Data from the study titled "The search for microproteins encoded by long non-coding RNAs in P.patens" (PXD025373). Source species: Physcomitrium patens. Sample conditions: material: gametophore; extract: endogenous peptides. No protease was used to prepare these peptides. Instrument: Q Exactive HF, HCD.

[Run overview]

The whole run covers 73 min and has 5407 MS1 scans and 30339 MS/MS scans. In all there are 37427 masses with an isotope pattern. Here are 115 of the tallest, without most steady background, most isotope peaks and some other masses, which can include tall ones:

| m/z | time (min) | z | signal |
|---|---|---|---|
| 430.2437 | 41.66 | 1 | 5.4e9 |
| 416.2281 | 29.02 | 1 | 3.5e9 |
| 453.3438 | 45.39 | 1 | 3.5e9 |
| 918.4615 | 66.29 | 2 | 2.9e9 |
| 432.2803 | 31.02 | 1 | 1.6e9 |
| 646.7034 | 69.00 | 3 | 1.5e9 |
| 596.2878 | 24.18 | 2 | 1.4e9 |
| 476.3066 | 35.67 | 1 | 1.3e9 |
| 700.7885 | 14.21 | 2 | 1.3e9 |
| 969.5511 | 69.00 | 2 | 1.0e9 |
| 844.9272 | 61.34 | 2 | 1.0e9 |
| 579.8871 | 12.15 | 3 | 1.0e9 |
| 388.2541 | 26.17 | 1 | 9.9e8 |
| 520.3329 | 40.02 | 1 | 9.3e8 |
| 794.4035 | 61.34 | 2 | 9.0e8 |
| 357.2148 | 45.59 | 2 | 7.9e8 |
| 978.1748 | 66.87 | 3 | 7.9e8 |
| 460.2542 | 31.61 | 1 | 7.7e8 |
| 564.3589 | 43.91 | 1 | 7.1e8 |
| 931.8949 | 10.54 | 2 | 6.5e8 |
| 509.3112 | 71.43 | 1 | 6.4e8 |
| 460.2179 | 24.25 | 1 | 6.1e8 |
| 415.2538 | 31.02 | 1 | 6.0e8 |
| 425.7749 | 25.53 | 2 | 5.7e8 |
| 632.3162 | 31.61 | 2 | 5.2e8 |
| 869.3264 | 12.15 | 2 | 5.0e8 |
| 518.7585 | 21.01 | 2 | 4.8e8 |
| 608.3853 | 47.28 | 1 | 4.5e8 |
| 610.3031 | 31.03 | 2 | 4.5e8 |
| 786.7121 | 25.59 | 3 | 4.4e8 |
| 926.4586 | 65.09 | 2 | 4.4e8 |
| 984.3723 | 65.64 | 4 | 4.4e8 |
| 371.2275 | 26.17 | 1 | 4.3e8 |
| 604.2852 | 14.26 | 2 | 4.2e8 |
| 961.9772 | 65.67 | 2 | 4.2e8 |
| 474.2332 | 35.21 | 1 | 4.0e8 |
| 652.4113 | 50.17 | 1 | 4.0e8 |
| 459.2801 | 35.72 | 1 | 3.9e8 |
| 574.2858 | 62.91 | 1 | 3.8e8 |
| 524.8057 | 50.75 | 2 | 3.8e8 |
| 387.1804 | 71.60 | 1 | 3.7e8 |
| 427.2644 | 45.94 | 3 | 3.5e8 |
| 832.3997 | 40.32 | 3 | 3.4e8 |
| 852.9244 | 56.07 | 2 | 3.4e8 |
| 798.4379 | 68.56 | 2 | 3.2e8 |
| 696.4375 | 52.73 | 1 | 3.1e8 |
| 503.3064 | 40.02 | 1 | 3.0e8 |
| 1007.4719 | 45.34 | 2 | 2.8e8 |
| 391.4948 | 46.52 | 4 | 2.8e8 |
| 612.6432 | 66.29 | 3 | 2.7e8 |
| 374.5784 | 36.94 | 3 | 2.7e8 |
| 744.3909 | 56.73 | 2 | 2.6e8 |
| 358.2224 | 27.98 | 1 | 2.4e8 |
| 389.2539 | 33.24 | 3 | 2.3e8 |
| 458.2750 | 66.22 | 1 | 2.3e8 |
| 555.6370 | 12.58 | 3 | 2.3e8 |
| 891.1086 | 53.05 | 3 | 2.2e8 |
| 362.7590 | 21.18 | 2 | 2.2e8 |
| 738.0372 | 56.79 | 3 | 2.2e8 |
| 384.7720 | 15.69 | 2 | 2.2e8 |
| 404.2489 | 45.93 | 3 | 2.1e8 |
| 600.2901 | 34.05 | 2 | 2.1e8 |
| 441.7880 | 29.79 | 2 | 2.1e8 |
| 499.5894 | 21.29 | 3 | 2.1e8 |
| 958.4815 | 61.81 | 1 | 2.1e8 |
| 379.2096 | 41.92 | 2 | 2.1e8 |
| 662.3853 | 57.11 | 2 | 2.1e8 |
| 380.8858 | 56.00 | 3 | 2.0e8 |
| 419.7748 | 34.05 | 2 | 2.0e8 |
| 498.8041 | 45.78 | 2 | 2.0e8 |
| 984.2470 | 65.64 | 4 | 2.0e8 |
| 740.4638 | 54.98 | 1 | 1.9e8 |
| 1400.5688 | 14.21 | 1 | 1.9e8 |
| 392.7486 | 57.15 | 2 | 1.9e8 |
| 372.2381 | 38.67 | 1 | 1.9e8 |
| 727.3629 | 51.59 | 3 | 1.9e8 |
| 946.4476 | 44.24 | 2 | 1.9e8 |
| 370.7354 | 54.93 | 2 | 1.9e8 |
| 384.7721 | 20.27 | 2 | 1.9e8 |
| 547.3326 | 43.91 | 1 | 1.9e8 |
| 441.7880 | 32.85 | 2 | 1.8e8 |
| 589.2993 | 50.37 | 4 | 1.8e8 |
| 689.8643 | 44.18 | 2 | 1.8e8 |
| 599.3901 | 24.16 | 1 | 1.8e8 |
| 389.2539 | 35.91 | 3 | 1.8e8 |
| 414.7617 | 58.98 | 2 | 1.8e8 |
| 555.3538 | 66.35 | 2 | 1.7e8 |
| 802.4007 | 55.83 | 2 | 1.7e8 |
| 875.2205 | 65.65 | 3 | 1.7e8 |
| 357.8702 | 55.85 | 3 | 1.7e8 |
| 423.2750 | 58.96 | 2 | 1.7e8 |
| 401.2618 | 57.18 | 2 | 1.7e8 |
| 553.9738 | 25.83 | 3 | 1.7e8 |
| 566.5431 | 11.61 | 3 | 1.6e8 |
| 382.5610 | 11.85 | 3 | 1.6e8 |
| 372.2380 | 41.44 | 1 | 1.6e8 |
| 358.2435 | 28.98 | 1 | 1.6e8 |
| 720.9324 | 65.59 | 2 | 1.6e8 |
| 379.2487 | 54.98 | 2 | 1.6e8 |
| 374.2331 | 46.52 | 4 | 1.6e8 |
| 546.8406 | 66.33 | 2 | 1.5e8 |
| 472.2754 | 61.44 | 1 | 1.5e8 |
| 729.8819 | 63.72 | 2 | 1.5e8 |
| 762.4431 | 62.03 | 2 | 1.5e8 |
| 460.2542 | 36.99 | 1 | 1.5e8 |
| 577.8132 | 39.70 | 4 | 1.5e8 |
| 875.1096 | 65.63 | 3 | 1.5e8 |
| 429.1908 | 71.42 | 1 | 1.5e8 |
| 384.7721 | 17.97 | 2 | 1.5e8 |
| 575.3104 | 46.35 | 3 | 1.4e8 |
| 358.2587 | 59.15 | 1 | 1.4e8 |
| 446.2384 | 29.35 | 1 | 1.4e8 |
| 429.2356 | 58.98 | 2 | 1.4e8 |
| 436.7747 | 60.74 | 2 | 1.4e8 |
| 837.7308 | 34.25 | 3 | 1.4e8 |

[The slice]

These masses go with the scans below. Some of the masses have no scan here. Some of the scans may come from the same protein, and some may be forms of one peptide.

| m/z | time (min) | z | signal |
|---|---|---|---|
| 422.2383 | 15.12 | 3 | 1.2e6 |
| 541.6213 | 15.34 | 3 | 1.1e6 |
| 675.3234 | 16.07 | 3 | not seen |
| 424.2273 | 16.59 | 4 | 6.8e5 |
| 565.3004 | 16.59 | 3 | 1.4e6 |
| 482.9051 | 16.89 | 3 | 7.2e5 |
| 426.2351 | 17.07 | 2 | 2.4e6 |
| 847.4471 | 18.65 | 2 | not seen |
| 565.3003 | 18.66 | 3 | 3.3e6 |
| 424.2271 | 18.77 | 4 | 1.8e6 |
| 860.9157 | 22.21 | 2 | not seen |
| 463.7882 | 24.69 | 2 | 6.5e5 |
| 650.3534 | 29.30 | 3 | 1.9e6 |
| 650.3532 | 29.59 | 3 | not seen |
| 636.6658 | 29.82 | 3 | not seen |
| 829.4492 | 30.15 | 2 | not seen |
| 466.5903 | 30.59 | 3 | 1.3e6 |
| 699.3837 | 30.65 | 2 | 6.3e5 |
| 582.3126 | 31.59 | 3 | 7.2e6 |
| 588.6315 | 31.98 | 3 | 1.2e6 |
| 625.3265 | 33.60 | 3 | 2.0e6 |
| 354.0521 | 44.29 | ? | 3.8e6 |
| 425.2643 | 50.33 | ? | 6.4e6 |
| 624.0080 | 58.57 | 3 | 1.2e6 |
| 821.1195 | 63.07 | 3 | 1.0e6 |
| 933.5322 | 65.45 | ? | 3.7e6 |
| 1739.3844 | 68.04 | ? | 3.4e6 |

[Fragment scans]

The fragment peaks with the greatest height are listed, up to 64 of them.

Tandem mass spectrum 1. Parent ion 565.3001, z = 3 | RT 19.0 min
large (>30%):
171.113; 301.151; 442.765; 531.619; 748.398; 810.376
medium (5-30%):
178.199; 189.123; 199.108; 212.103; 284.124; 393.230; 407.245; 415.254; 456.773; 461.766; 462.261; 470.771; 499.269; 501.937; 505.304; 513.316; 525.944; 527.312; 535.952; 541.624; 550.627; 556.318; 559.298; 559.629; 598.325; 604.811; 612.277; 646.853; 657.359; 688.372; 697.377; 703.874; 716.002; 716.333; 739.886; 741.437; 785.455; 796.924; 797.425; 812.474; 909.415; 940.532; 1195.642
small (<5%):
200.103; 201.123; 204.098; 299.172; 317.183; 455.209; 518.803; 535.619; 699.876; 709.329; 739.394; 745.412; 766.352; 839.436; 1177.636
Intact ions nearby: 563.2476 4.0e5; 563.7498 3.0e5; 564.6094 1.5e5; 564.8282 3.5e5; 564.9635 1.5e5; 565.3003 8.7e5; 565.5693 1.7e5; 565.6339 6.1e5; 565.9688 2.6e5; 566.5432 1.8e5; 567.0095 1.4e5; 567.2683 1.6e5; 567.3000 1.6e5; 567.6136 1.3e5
Proposed sequence: TPPNREDVKDKIPNA - 0.99
Fragment assignments: 171.113 (a2), 199.108 (b2), 204.098 (y2), 212.103 (internal PN), 284.124 (y3-NH3), 301.151 (y3), 393.230 (y7(2+)), 442.765 (y8(2+)), 499.269 (y13(3+)), 531.619 (y14(3+)), 559.298 (p-H2O(3+)), 559.629 (p-NH3(3+)), 612.277 (internal PNRED), 657.359 (y6), 688.372 (b12-H2O(2+)), 697.377 (b12(2+)), 699.876 (y12(2+)), 709.329 (internal PPNRED), 739.394 (y13-H2O(2+)), 739.886 (y13-NH3(2+)), 748.398 (y13(2+)), 785.455 (y7), 796.924 (y14(2+)), 797.425 (y14(2+) iso1), 810.376 (b7)

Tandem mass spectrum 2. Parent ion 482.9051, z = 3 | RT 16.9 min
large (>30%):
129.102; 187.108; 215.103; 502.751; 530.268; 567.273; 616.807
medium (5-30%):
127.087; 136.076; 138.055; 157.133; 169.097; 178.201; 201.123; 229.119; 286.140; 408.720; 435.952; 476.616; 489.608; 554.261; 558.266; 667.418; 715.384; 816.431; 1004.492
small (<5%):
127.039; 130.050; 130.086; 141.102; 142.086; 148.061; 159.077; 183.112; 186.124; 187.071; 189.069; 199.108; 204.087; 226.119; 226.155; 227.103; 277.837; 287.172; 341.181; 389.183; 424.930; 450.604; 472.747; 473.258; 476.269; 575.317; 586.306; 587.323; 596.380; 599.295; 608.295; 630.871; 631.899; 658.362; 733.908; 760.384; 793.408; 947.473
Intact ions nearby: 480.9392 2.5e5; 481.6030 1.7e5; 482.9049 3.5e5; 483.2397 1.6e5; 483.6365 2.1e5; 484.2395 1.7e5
Proposed sequence: DVVEGMTGKPRNSG - 0.99
Fragment assignments: 159.077 (internal TG), 186.124 (internal GK), 187.071 (internal EG), 187.108 (a2), 189.069 (internal GM), 201.123 (internal VE-CO), 215.103 (b2), 226.155 (internal KP), 229.119 (internal VE), 286.140 (internal VEG), 287.172 (internal TGK), 408.720 (y8(2+)), 502.751 (y10(2+)), 530.268 (y5), 558.266 (y11-H2O(2+)), 567.273 (y11(2+)), 608.295 (y12-NH3(2+)), 616.807 (y12(2+)), 658.362 (y6), 715.384 (y7), 816.431 (y8), 947.473 (y9), 1004.492 (y10)

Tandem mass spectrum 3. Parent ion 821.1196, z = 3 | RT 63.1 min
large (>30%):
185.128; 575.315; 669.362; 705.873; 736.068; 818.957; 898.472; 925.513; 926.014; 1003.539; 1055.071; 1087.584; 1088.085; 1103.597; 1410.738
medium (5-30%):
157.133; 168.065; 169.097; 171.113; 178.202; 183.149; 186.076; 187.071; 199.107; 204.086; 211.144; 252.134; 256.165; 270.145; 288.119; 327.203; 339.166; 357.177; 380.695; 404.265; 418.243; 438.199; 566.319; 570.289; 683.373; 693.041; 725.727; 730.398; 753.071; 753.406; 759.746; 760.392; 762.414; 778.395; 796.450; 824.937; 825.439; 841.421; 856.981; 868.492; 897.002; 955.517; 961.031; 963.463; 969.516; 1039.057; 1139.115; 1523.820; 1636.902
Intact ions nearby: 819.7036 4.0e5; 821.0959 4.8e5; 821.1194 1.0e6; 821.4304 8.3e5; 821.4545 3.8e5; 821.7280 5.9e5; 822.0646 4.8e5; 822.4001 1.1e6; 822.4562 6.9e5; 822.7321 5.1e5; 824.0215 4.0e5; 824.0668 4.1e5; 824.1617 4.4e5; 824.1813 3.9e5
Proposed sequence: ALAPTSAGGVLLPSSAVKYDRFLQ - 0.99
Fragment assignments: 157.133 (a2), 185.128 (b2), 252.134 (internal APT-H2O), 256.165 (b3), 270.145 (internal APT), 327.203 (internal GGVL), 357.177 (internal APTS), 669.362 (b8), 705.873 (y12(2+)), 736.068 (y21(3+)), 753.406 (y13-H2O(2+)), 759.746 (y22(3+)), 762.414 (y13(2+)), 818.957 (y14(2+)), 825.439 (b10), 841.421 (y6), 868.492 (y15(2+)), 897.002 (y16(2+)), 925.513 (y17(2+)), 926.014 (y17(2+) iso1), 961.031 (y18(2+)), 969.516 (y7), 1055.071 (y20(2+)), 1103.597 (y21(2+)), 1139.115 (y22(2+)), 1410.738 (y12), 1523.820 (y13), 1636.902 (y14)

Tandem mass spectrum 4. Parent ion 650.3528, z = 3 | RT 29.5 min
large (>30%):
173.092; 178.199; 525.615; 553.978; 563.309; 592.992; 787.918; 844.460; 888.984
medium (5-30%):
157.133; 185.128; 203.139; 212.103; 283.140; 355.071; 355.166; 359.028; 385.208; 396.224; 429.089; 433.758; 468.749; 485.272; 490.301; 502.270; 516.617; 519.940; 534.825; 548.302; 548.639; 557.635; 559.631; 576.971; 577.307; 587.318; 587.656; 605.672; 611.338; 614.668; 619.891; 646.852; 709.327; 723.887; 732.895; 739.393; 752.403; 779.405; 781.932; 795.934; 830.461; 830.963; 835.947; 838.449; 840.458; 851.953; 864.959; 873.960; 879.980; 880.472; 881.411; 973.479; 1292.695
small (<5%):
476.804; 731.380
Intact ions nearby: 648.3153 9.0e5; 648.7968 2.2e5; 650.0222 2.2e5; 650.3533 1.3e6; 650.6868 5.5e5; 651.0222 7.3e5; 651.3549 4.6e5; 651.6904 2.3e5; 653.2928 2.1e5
Proposed sequence: ATPPNREDVKDKIPNAIA - 0.90
Fragment assignments: 173.092 (b2), 185.128 (y2-H2O), 203.139 (y2), 283.140 (internal PNA), 396.224 (internal IPNA), 485.272 (y5), 534.825 (y10(2+)), 592.992 (y16(3+)), 709.327 (internal PPNRED), 723.887 (b13-H2O(2+)), 732.895 (b13(2+)), 838.449 (b15(2+)), 840.458 (y15(2+)), 864.959 (b16-H2O(2+)), 873.960 (b16(2+)), 879.980 (y16-H2O(2+)), 880.472 (y16-NH3(2+)), 881.411 (b8), 888.984 (y16(2+))

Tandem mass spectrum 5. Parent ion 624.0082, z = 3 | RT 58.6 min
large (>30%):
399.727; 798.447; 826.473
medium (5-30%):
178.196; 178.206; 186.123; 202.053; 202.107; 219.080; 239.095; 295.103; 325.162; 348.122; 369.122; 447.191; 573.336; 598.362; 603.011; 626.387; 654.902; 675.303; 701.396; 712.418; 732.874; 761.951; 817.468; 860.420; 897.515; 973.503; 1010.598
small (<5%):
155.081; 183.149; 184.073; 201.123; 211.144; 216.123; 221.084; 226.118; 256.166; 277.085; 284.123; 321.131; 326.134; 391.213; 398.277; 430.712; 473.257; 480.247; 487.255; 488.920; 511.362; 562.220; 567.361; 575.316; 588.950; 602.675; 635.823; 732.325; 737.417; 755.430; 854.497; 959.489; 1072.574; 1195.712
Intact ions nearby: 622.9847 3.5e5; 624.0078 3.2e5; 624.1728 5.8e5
Proposed sequence: AM(+15.99)EVDIGKIVPQADRVL - 0.99
Fragment assignments: 155.081 (b2-CH4SO), 186.123 (internal GK), 219.080 (b2), 226.118 (internal PQ), 277.085 (internal M(+15.99)E), 284.123 (b3-CH4SO), 348.122 (b3), 391.213 (y7-NH3(2+)), 398.277 (internal GKIV), 399.727 (y7(2+)), 430.712 (b8(2+)), 447.191 (b4), 487.255 (b9(2+)), 562.220 (b5), 573.336 (y5), 598.362 (y11(2+)), 602.675 (p-CH4SO(3+)), 603.011 (p-CH4SO(3+) iso1), 654.902 (y12(2+)), 675.303 (b6), 701.396 (y6), 712.418 (y13(2+)), 732.325 (b7), 761.951 (y14(2+)), 798.447 (y7), 817.468 (y15-H2O(2+)), 826.473 (y15(2+)), 860.420 (b8), 897.515 (y8), 973.503 (b9), 1010.598 (y9), 1072.574 (b10), 1195.712 (y11)

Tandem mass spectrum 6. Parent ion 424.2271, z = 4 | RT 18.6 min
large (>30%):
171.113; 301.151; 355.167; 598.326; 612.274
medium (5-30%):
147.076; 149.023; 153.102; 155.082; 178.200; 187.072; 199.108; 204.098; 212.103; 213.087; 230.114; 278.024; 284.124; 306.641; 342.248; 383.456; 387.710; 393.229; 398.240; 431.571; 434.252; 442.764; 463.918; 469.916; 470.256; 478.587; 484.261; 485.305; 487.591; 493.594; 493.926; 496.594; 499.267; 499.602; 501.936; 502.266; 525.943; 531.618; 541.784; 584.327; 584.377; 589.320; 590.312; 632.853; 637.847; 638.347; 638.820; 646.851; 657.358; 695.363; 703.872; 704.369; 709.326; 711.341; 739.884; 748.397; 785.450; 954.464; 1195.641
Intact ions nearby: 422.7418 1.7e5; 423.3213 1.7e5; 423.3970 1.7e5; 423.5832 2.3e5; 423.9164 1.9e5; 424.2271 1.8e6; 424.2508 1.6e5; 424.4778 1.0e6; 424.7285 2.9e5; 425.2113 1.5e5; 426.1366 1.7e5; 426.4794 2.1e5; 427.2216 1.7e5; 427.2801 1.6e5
Same neutral mass as scan 1, at another charge and at about the same time. Shared peaks include scan 1's y3, y6, y7, y7(2+), y8(2+), y13(2+), y13(3+) and y14(3+).
Proposed sequence: TPPNREDVKDKIPNA - 0.99
Fragment assignments: 171.113 (a2), 187.072 (y2-NH3), 199.108 (b2), 204.098 (y2), 284.124 (y3-NH3), 301.151 (y3), 393.229 (y7(2+)), 434.252 (y8-NH3(2+)), 442.764 (y8(2+)), 485.305 (internal KDKI), 499.267 (y13(3+)), 499.602 (y13(3+) iso1), 531.618 (y14(3+)), 612.274 (internal PNRED), 657.358 (y6), 709.326 (internal PPNRED), 711.341 (internal PNREDV), 739.884 (y13-NH3(2+)), 748.397 (y13(2+)), 785.450 (y7)

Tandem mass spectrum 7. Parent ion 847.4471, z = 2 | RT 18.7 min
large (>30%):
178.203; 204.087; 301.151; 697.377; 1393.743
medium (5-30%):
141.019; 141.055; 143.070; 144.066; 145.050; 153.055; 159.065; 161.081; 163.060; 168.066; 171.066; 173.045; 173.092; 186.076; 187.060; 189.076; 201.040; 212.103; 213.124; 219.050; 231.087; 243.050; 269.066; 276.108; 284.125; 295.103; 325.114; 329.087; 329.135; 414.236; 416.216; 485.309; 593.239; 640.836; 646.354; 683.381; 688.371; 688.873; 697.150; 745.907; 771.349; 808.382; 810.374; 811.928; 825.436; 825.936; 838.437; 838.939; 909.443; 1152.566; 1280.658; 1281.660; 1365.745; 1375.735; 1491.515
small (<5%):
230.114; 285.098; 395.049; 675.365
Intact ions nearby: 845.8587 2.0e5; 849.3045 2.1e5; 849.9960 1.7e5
The same neutral mass as scan 1, at another charge and at about the same time. Shared peaks include scan 1's b7, b12(2+) and y3.
Proposed sequence: TPPNREDVKDKIPNA - 0.90
Fragment assignments: 212.103 (internal PN), 284.125 (y3-NH3), 301.151 (y3), 414.236 (y4), 485.309 (internal KDKI), 640.836 (b11(2+)), 688.371 (b12-H2O(2+)), 688.873 (b12-H2O(2+) iso1), 697.377 (b12(2+)), 745.907 (b13(2+)), 810.374 (b7), 838.437 (p-H2O(2+)), 838.939 (p-NH3(2+)), 909.443 (b8), 1152.566 (b10), 1280.658 (b11), 1281.660 (b11 iso1), 1365.745 (a12), 1375.735 (b12-H2O), 1393.743 (b12)

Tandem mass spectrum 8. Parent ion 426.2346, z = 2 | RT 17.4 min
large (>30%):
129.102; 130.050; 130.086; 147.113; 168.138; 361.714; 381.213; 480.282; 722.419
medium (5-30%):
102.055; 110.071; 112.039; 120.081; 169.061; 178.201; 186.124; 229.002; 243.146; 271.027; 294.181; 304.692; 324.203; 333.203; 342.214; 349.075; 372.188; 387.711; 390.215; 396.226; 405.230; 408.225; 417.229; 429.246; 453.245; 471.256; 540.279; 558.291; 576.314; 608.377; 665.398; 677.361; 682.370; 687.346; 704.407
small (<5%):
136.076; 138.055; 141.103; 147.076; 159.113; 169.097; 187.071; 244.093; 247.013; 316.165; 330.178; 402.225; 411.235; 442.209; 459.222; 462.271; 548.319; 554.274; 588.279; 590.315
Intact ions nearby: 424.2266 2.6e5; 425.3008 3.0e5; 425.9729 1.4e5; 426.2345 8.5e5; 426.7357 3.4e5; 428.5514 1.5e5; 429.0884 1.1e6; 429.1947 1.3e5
Proposed sequence: ENKVSFK - 0.90
Fragment assignments: 102.055 (a1), 120.081 (Imm-F), 129.102 (y1-H2O), 130.086 (y1-NH3), 147.113 (y1), 243.146 (internal NK), 244.093 (b2), 294.181 (y2), 304.692 (y5(2+)), 342.214 (internal NKV), 361.714 (y6(2+)), 372.188 (b3), 381.213 (y3), 417.229 (p-H2O(2+)), 429.246 (internal NKVS), 453.245 (b4-H2O), 462.271 (y4-H2O), 471.256 (b4), 480.282 (y4), 540.279 (b5-H2O), 558.291 (b5), 608.377 (y5), 687.346 (b6-H2O), 704.407 (y6-H2O), 722.419 (y6)

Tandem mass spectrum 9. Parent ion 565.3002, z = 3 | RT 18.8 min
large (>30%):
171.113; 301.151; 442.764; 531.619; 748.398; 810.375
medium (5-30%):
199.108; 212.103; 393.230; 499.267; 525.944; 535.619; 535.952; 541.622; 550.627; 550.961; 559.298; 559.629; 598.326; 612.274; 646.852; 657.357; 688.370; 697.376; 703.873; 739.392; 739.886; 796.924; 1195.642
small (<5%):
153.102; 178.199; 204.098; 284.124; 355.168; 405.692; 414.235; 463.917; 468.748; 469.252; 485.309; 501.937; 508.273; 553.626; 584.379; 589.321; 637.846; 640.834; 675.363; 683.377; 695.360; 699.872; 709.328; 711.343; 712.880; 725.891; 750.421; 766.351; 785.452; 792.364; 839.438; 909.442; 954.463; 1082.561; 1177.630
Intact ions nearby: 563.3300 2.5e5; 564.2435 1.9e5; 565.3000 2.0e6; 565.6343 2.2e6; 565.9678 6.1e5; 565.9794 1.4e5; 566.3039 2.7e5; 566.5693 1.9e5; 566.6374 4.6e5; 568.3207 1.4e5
Same precursor as scan 1 and at about the same time. Recurring here: scan 1's y7, y7(2+), y8(2+), y12(2+), y13(2+), y13(3+), y14(2+) and y14(3+).
Proposed sequence: TPPNREDVKDKIPNA - 0.99
Fragment assignments: 171.113 (a2), 199.108 (b2), 204.098 (y2), 212.103 (internal PN), 284.124 (y3-NH3), 301.151 (y3), 393.230 (y7(2+)), 405.692 (b7(2+)), 414.235 (y4), 442.764 (y8(2+)), 485.309 (internal KDKI), 499.267 (y13(3+)), 531.619 (y14(3+)), 559.298 (p-H2O(3+)), 559.629 (p-NH3(3+)), 612.274 (internal PNRED), 640.834 (b11(2+)), 657.357 (y6), 688.370 (b12-H2O(2+)), 697.376 (b12(2+)), 699.872 (y12(2+)), 709.328 (internal PPNRED), 711.343 (internal PNREDV), 739.392 (y13-H2O(2+)), 739.886 (y13-NH3(2+)), 748.398 (y13(2+)), 785.452 (y7), 792.364 (b7-H2O), 796.924 (y14(2+)), 810.375 (b7), 909.442 (b8)

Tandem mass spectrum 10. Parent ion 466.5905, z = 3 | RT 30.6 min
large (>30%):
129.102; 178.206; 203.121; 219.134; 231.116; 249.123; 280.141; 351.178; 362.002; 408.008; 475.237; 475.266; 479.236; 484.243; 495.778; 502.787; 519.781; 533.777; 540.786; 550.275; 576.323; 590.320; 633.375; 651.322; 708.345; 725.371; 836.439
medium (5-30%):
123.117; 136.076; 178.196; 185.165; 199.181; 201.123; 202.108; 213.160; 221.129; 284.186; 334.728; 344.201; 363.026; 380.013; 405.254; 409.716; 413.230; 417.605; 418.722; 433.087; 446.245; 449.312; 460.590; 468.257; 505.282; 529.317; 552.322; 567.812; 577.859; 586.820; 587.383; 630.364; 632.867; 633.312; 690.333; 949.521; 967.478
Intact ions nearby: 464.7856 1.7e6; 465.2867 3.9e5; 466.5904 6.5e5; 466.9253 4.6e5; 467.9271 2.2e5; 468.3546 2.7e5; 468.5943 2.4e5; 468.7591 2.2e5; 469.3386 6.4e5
Proposed sequence: AAHAQATGKMVLLS - 0.99
Fragment assignments: 201.123 (y2-H2O), 219.134 (y2), 231.116 (b5-H2O(2+)), 280.141 (b3), 344.201 (internal MVL), 351.178 (b4), 409.716 (b9-H2O(2+)), 418.722 (b9(2+)), 460.590 (p-H2O(3+)), 475.237 (b10-H2O(2+)), 479.236 (b5), 484.243 (b10(2+)), 533.777 (b11(2+)), 550.275 (b6), 590.320 (b12(2+)), 633.312 (b7-H2O), 651.322 (b7), 690.333 (b8-H2O), 708.345 (b8), 836.439 (b9), 967.478 (b10)

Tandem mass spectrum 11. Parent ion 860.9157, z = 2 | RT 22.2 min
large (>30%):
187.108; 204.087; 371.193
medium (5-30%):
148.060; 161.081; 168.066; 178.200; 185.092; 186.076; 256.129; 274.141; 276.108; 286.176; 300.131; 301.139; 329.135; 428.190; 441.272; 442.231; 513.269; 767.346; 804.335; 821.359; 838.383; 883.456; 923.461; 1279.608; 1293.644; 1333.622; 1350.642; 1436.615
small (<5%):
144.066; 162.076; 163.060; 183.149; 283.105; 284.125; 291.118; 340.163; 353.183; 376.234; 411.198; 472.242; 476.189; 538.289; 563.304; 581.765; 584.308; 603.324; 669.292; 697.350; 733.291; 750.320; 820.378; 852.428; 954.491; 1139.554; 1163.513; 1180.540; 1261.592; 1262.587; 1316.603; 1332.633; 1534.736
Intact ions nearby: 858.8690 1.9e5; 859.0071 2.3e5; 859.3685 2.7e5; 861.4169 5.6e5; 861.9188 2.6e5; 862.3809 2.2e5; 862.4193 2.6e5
Proposed sequence: NGQQPNGAAPSSAVAPSPA - 0.99
Fragment assignments: 185.092 (internal PS), 187.108 (y2), 256.129 (y3-H2O), 274.141 (y3), 283.105 (b3-NH3), 300.131 (b3), 340.163 (internal QPN), 353.183 (y4-H2O), 371.193 (y4), 411.198 (internal GQQP), 428.190 (b4), 442.231 (y5), 513.269 (internal PSSAVA), 750.320 (b8-NH3), 767.346 (b8), 820.378 (b9-H2O), 821.359 (b9-NH3), 838.383 (b9), 883.456 (y10), 954.491 (y11), 1163.513 (b13-NH3), 1180.540 (b13), 1261.592 (b14-H2O), 1262.587 (b14-NH3), 1279.608 (b14), 1293.644 (y15), 1332.633 (b15-H2O), 1333.622 (b15-NH3), 1350.642 (b15), 1534.736 (b17)

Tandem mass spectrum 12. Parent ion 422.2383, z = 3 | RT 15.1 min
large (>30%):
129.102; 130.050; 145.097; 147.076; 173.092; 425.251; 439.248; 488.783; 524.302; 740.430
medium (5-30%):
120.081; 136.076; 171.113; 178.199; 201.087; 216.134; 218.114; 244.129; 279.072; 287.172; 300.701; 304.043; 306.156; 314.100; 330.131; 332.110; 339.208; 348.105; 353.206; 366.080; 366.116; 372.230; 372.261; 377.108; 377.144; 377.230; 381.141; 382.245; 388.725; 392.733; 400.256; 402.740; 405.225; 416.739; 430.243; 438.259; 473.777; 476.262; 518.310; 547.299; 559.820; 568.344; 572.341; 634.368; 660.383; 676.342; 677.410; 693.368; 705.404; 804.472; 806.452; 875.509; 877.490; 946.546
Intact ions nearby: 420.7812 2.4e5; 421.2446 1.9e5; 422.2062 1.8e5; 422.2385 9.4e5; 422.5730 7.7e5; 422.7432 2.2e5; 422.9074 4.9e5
Proposed sequence: TAASKLPAHVAAQ - 0.99
Fragment assignments: 130.050 (y1-NH3), 145.097 (a2), 147.076 (y1), 171.113 (internal VA), 173.092 (b2), 201.087 (y2-NH3), 216.134 (a3), 218.114 (y2), 244.129 (b3), 287.172 (internal ASK), 306.156 (internal PAH), 400.256 (internal ASKL), 405.225 (internal PAHV), 430.243 (b9-H2O(2+)), 439.248 (b9(2+)), 476.262 (internal PAHVA), 488.783 (b10(2+)), 524.302 (b11(2+)), 547.299 (internal PAHVAA), 559.820 (b12(2+)), 572.341 (b6), 676.342 (y7-NH3), 693.368 (y7), 740.430 (b8), 806.452 (y8), 877.490 (b9)

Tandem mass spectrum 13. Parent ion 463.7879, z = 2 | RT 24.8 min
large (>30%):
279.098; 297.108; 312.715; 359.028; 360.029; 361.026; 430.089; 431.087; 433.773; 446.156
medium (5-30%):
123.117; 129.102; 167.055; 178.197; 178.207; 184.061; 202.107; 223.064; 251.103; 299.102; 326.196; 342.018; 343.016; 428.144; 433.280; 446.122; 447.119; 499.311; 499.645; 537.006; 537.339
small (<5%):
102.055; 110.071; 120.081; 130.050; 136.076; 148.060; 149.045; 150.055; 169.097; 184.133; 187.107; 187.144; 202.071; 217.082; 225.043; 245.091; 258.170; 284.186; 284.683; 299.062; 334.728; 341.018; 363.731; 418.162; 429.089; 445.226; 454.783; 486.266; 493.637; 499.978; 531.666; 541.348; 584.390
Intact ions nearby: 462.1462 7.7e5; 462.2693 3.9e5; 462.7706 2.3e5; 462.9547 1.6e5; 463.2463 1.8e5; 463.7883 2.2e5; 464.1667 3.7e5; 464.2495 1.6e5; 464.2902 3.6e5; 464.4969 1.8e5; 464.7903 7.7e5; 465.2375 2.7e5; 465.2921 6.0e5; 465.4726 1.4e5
Proposed sequence: no peptide assigned

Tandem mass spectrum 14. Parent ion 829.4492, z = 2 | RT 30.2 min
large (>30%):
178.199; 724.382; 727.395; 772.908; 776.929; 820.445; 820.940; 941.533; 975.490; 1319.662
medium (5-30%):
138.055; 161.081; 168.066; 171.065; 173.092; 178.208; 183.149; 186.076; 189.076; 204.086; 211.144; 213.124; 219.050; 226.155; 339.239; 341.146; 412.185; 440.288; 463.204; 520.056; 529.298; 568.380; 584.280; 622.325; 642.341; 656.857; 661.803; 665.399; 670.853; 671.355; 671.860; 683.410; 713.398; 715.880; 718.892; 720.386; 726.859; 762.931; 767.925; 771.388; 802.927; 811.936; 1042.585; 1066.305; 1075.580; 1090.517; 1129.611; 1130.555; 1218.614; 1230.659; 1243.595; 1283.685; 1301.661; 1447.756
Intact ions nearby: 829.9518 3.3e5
Proposed sequence: LPKTKDWREEGIVS - 0.99
Fragment assignments: 183.149 (a2), 211.144 (b2), 226.155 (internal PK), 339.239 (b3), 440.288 (b4), 568.380 (b5), 642.341 (b10(2+)), 665.399 (b6-H2O), 670.853 (b11(2+)), 671.355 (b11(2+) iso1), 671.860 (b11(2+) iso2), 683.410 (b6), 724.382 (y12(2+)), 727.395 (b12(2+)), 767.925 (b13-H2O(2+)), 772.908 (y13(2+)), 776.929 (b13(2+)), 820.445 (p-H2O(2+)), 820.940 (p-NH3(2+)), 975.490 (y8), 1090.517 (y9), 1218.614 (y10), 1283.685 (b10), 1301.661 (y11-H2O), 1319.662 (y11), 1447.756 (y12)

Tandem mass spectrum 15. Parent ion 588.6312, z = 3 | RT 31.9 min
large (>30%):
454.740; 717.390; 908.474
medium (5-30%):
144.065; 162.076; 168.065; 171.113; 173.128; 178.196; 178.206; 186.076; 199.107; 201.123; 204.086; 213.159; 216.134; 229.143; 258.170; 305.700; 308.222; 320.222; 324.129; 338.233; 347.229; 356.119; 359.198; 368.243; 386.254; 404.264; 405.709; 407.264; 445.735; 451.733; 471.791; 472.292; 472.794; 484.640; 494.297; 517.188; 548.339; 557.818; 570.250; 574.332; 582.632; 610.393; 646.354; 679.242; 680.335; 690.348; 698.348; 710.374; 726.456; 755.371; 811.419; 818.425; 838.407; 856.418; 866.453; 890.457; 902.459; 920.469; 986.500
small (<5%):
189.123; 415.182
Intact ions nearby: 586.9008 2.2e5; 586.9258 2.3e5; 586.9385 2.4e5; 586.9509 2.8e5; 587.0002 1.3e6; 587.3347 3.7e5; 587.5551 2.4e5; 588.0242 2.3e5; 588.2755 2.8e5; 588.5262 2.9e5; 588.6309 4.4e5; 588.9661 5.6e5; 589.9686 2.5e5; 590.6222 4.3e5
Proposed sequence: ASKPEGQGTPTTDFKSL - 0.90
Fragment assignments: 201.123 (y2-H2O), 347.229 (y3), 415.182 (internal PTTD), 445.735 (y8-H2O(2+)), 454.740 (y8(2+)), 494.297 (y4), 570.250 (internal PEGQGT), 582.632 (p-H2O(3+)), 680.335 (b7-H2O), 690.348 (internal PTTDFK), 698.348 (b7), 710.374 (y6), 755.371 (b8), 811.419 (y7), 838.407 (b9-H2O), 856.418 (b9), 890.457 (y8-H2O), 908.474 (y8)

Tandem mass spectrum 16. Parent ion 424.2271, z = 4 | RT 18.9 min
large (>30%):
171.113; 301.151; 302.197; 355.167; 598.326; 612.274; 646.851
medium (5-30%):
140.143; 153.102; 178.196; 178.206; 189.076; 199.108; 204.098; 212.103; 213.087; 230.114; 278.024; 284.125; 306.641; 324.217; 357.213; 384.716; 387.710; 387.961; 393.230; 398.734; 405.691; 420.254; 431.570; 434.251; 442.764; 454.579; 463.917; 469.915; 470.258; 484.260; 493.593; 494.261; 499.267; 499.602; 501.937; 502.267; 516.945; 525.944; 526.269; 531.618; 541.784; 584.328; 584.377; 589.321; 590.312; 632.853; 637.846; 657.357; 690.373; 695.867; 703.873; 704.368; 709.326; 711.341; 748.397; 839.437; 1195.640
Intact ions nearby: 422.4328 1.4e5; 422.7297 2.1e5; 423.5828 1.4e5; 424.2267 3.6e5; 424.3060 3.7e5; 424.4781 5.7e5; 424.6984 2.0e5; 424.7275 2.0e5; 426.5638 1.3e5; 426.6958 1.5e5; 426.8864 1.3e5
The same precursor as scan 6 and at about the same time. The peaks in common include that scan's y2, y3, y6, y7(2+), y8(2+), y13(2+), y13(3+) and y14(3+).
Proposed sequence: TPPNREDVKDKIPNA - 0.99
Fragment assignments: 171.113 (a2), 199.108 (b2), 204.098 (y2), 284.125 (y3-NH3), 301.151 (y3), 357.213 (internal DKI), 384.716 (y7-NH3(2+)), 393.230 (y7(2+)), 405.691 (b7(2+)), 434.251 (y8-NH3(2+)), 442.764 (y8(2+)), 499.267 (y13(3+)), 499.602 (y13(3+) iso1), 531.618 (y14(3+)), 612.274 (internal PNRED), 657.357 (y6), 709.326 (internal PPNRED), 711.341 (internal PNREDV), 748.397 (y13(2+))

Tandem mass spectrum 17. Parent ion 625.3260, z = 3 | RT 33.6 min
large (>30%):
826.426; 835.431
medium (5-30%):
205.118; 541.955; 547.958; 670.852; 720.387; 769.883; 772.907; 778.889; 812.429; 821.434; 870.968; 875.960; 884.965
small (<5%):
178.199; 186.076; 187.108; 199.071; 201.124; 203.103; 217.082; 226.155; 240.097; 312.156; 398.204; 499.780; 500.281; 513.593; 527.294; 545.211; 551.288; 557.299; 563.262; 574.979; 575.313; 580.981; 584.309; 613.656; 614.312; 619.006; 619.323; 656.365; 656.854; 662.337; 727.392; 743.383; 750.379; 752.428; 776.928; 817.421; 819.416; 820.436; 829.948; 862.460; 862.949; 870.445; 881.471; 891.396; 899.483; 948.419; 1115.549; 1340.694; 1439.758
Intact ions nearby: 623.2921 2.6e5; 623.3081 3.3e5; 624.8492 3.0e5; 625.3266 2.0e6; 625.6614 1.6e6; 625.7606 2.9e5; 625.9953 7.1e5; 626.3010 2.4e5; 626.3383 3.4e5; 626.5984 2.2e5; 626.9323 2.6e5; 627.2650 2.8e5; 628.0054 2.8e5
Relative to scan 14, the neutral mass is about 216.07 Da heavier. The peaks in common include that scan's y13(2+). Shifted by that mass, divided by the ion's charge: that scan's b4 to 656.365 (b6 here), b6 to 899.483 (b8 here), b10(2+) to 750.379 (b12(2+) here), b11(2+) to 778.889 (b13(2+) here), b12(2+) to 835.431 (b14(2+) here).
Proposed sequence: ESLPKTKDWREEGIVS - 0.99
Fragment assignments: 187.108 (y2-H2O), 199.071 (b2-H2O), 201.124 (internal SL), 205.118 (y2), 217.082 (b2), 226.155 (internal PK), 312.156 (b3-H2O), 619.323 (p-H2O(3+)), 656.365 (b6), 750.379 (b12(2+)), 769.883 (b13-H2O(2+)), 772.907 (y13(2+)), 778.889 (b13(2+)), 826.426 (b14-H2O(2+)), 835.431 (b14(2+)), 875.960 (b15-H2O(2+)), 881.471 (b8-H2O), 884.965 (b15(2+)), 899.483 (b8)

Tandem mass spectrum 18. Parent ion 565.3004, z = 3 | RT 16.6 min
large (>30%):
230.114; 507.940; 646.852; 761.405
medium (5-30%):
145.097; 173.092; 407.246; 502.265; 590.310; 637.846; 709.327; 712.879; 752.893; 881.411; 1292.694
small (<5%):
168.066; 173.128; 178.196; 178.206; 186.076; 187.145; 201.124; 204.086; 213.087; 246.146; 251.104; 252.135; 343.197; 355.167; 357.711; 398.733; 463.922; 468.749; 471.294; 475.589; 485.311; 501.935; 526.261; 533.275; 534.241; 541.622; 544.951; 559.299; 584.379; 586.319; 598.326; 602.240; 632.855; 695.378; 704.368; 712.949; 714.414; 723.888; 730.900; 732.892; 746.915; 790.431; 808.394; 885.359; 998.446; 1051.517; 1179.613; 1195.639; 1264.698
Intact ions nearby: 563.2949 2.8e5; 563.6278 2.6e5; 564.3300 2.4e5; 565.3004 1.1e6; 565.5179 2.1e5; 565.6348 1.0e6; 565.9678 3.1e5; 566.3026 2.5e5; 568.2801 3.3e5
Relative to scan 4, this peptide measures about 255.16 Da lighter. Recurring here: that scan's b2, b8 and b13(2+). Moved by the same mass, divided by the ion's charge: that scan's y5 to 230.114 (y2 here), y10(2+) to 407.246 (y7(2+) here), y15(2+) to 712.879 (y12(2+) here), y16(2+) to 761.405 (y13(2+) here), y16(3+) to 507.940 (y13(3+) here).
Proposed sequence: ATPPNREDVKDKIPN - 0.99
Fragment assignments: 145.097 (a2), 173.092 (b2), 213.087 (y2-NH3), 230.114 (y2), 252.135 (b3-H2O), 343.197 (y3), 357.711 (y6(2+)), 398.733 (y7-NH3(2+)), 407.246 (y7(2+)), 471.294 (y4), 475.589 (y12(3+)), 485.311 (internal KDKI), 507.940 (y13(3+)), 541.622 (y14(3+)), 559.299 (p-H2O(3+)), 586.319 (y5), 598.326 (y10-H2O(2+)), 704.368 (y12-NH3(2+)), 709.327 (internal PPNRED), 712.879 (y12(2+)), 714.414 (y6), 723.888 (b13-H2O(2+)), 732.892 (b13(2+)), 752.893 (y13-NH3(2+)), 761.405 (y13(2+)), 881.411 (b8), 1195.639 (y10-H2O)

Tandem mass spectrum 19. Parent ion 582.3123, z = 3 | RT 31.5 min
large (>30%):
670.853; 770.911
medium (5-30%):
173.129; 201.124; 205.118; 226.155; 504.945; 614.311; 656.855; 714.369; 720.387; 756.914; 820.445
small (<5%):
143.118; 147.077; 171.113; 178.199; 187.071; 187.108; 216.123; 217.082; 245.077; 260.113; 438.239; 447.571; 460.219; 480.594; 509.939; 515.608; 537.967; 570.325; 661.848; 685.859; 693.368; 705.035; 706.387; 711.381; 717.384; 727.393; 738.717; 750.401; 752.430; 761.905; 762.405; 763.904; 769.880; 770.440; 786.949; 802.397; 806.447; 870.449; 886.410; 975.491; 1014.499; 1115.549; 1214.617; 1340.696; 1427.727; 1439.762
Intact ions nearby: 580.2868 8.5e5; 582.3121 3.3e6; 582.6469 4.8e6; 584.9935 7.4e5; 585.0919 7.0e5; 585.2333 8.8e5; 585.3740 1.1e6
Relative to scan 14, the neutral mass is about 87.03 Da heavier. Shared peaks include scan 14's y8. Moved by the same mass, divided by the ion's charge: scan 14's b6 to 770.440 (b7 here), b10(2+) to 685.859 (b11(2+) here), b11(2+) to 714.369 (b12(2+) here), b12(2+) to 770.911 (b13(2+) here), b13(2+) to 820.445 (b14(2+) here).
Proposed sequence: SLPKTKDWREEGIVS - 0.90
Fragment assignments: 143.118 (internal GI-CO), 171.113 (internal GI), 173.129 (a2), 187.071 (internal EG), 187.108 (y2-H2O), 201.124 (b2), 205.118 (y2), 226.155 (internal PK), 515.608 (y13(3+)), 570.325 (internal PKTKD), 685.859 (b11(2+)), 714.369 (b12(2+)), 752.430 (b7-H2O), 761.905 (b13-H2O(2+)), 762.405 (b13-H2O(2+) iso1), 763.904 (y13-H2O(2+)), 770.440 (b7), 770.911 (b13(2+)), 820.445 (b14(2+)), 975.491 (y8), 1427.727 (b12)

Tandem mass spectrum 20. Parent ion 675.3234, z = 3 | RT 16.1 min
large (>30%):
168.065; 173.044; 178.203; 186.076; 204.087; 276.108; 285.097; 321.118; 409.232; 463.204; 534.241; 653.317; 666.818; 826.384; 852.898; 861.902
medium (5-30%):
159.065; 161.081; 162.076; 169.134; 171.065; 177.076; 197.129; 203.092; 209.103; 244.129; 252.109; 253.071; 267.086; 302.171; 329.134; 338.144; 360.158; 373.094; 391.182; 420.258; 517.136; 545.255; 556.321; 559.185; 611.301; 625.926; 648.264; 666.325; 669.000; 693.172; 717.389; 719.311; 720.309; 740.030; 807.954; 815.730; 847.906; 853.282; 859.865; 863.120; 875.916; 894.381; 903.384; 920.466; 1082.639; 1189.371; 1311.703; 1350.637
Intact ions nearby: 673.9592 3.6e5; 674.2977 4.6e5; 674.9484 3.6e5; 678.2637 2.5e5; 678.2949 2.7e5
Proposed sequence: no confident match

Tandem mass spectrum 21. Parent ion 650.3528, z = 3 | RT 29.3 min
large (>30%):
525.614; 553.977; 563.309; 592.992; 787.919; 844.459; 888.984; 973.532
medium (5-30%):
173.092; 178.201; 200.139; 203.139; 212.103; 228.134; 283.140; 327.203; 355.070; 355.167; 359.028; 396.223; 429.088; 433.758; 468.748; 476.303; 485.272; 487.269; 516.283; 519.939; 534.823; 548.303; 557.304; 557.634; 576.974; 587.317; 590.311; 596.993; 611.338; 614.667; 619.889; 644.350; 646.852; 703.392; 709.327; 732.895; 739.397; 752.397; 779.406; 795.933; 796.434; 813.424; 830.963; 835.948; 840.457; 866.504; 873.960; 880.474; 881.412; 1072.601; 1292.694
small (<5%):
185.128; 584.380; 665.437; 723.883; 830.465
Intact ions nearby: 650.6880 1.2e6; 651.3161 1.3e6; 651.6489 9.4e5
Same precursor as scan 4 and at about the same time. Shared peaks include that scan's b13(2+), b16(2+), y2, y5, y10(2+), y15(2+), y16(2+) and y16(3+).
Proposed sequence: ATPPNREDVKDKIPNAIA - 0.90
Fragment assignments: 173.092 (b2), 185.128 (y2-H2O), 203.139 (y2), 283.140 (internal PNA), 396.223 (internal IPNA), 485.272 (y5), 534.823 (y10(2+)), 592.992 (y16(3+)), 644.350 (p-H2O(3+)), 709.327 (internal PPNRED), 723.883 (b13-H2O(2+)), 732.895 (b13(2+)), 840.457 (y15(2+)), 873.960 (b16(2+)), 880.474 (y16-NH3(2+)), 881.412 (b8), 888.984 (y16(2+))

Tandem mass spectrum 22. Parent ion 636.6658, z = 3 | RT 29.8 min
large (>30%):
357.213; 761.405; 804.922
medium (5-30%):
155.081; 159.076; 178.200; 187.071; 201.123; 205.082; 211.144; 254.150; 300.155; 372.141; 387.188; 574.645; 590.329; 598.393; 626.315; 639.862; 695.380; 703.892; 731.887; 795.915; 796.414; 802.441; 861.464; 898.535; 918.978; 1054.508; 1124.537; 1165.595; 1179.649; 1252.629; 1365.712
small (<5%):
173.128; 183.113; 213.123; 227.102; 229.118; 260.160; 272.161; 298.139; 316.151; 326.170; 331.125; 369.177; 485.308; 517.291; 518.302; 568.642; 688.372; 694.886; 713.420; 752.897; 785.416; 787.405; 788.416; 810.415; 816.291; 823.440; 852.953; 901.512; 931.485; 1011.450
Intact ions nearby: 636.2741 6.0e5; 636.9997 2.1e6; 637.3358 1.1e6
Proposed sequence: ADLSDQVSGHGKDLKPLQ - 0.99
Fragment assignments: 159.076 (a2), 173.128 (internal LS-CO), 183.113 (internal LS-H2O), 187.071 (b2), 201.123 (internal LS), 211.144 (internal PL), 229.118 (internal DL), 260.160 (y2), 272.161 (a3), 298.139 (internal DLS-H2O), 300.155 (b3), 316.151 (internal DLS), 331.125 (internal SDQ), 357.213 (y3), 369.177 (b4-H2O), 387.188 (b4), 485.308 (y4), 518.302 (y9(2+)), 574.645 (y16(3+)), 590.329 (y11(2+)), 598.393 (y5), 639.862 (y12(2+)), 694.886 (y13-H2O(2+)), 695.380 (y13-NH3(2+)), 703.892 (y13(2+)), 713.420 (y6), 752.897 (y14-NH3(2+)), 761.405 (y14(2+)), 795.915 (y15-H2O(2+)), 796.414 (y15-NH3(2+)), 804.922 (y15(2+)), 852.953 (y16-NH3(2+)), 861.464 (y16(2+)), 898.535 (y8), 918.978 (y17(2+)), 1179.649 (y11)

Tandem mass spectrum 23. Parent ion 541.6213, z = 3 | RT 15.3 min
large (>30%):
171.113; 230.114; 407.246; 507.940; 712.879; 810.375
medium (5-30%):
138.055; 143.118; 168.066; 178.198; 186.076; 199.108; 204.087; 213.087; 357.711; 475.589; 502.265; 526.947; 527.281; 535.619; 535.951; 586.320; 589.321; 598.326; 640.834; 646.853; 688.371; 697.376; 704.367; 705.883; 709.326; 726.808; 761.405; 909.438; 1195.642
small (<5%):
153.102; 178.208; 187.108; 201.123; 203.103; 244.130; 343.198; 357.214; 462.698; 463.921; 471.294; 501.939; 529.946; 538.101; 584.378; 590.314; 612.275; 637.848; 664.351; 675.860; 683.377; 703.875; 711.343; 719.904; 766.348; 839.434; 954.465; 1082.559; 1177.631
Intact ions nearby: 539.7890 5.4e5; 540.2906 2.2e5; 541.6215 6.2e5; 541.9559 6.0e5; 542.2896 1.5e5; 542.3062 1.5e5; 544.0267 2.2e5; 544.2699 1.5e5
Compared with scan 1, this peptide measures about 71.04 Da lighter. Shared peaks include scan 1's b2, b7 and b12(2+). Moved by the same mass, divided by the ion's charge: scan 1's y3 to 230.114 (y2 here), y6 to 586.320 (y5 here), y7(2+) to 357.711 (y6(2+) here), y8(2+) to 407.246 (y7(2+) here), y12(2+) to 664.351 (y11(2+) here).
Proposed sequence: TPPNREDVKDKIPN - 0.99
Fragment assignments: 171.113 (a2), 199.108 (b2), 213.087 (y2-NH3), 230.114 (y2), 244.130 (internal KD), 343.198 (y3), 357.214 (internal DKI), 357.711 (y6(2+)), 407.246 (y7(2+)), 471.294 (y4), 475.589 (y12(3+)), 507.940 (y13(3+)), 535.619 (p-H2O(3+)), 535.951 (p-NH3(3+)), 586.320 (y5), 598.326 (y10-H2O(2+)), 612.275 (internal PNRED), 640.834 (b11(2+)), 664.351 (y11(2+)), 688.371 (b12-H2O(2+)), 697.376 (b12(2+)), 703.875 (y12-H2O(2+)), 704.367 (y12-NH3(2+)), 709.326 (internal PPNRED), 711.343 (internal PNREDV), 712.879 (y12(2+)), 761.405 (y13(2+)), 810.375 (b7), 909.438 (b8), 1195.642 (y10-H2O)

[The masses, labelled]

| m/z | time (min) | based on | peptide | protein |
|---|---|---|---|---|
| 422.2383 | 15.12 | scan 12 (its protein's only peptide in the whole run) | TAASKLPAHVAAQ | Cytochrome c oxidase subunit 5C (A0A7I4EK16) (rests on one peptide) |
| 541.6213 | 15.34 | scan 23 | TPPNREDVKDKIPN | CP12 domain-containing protein (A0A2K1KUG4) |
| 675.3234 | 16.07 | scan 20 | no label | - |
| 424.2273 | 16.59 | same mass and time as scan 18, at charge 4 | ATPPNREDVKDKIPN | CP12 domain-containing protein (A0A2K1KUG4) |
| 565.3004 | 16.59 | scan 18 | ATPPNREDVKDKIPN | CP12 domain-containing protein (A0A2K1KUG4) |
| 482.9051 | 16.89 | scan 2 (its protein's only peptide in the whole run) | DVVEGMTGKPRNSG | Uncharacterized protein (A0A2K1IJ38) (rests on one peptide) |
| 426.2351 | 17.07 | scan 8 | ENKVSFK | - |
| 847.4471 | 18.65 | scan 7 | TPPNREDVKDKIPNA | CP12 domain-containing protein (A0A2K1KUG4) |
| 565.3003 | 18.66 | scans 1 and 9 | TPPNREDVKDKIPNA | CP12 domain-containing protein (A0A2K1KUG4) |
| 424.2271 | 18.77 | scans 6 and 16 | TPPNREDVKDKIPNA | CP12 domain-containing protein (A0A2K1KUG4) |
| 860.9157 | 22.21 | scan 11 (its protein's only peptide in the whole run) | NGQQPNGAAPSSAVAPSPA | Caprin-1 dimerization domain-containing protein (A0A2K1J6K7) (rests on one peptide) |
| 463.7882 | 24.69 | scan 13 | no label | - |
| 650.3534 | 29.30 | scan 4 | ATPPNREDVKDKIPNAIA | CP12 domain-containing protein (A0A2K1KUG4) |
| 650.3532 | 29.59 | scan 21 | ATPPNREDVKDKIPNAIA | CP12 domain-containing protein (A0A2K1KUG4) |
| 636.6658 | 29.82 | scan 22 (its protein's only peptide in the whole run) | ADLSDQVSGHGKDLKPLQ | LrgB-like protein (A9SZW4) (rests on one peptide) |
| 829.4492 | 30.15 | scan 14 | LPKTKDWREEGIVS | Cysteine protease (A0A2K1K255) |
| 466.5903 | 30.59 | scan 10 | AAHAQATGKMVLLS | Cysteine protease (A0A2K1K255) |
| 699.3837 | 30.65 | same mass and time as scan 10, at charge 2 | AAHAQATGKMVLLS | Cysteine protease (A0A2K1K255) |
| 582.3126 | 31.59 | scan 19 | SLPKTKDWREEGIVS | Cysteine protease (A0A2K1K255) |
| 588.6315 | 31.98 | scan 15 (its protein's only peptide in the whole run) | ASKPEGQGTPTTDFKSL | NAD(P)-binding domain-containing protein (A0A7I4EGY4) (rests on one peptide) |
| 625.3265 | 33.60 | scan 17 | ESLPKTKDWREEGIVS | Cysteine protease (A0A2K1K255) |
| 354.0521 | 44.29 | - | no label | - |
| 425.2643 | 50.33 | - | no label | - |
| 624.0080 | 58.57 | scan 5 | AM(+15.99)EVDIGKIVPQADRVL | Uncharacterized protein (A0A2K1L271) |
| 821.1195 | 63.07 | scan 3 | ALAPTSAGGVLLPSSAVKYDRFLQ | Uncharacterized protein (A0A2K1L271) |
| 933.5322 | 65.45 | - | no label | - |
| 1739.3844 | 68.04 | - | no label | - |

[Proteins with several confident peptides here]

- Scans 1, 4, 6, 7, 9, 16, 18, 21 and 23: 4 peptides of CP12 domain-containing protein (LOC112280453, A0A2K1KUG4). These scans cover residues 50-67 of its 128 residues.
- Scans 3 and 5: 2 peptides of Uncharacterized protein (LOC112294166, A0A2K1L271). These scans cover residues 71-87 and 92-115 of its 165 residues.
- Scans 10, 14, 17 and 19: 4 peptides of Cysteine protease (LOC112286849, A0A2K1K255). These scans cover residues 143-158 and 180-193 of its 370 residues.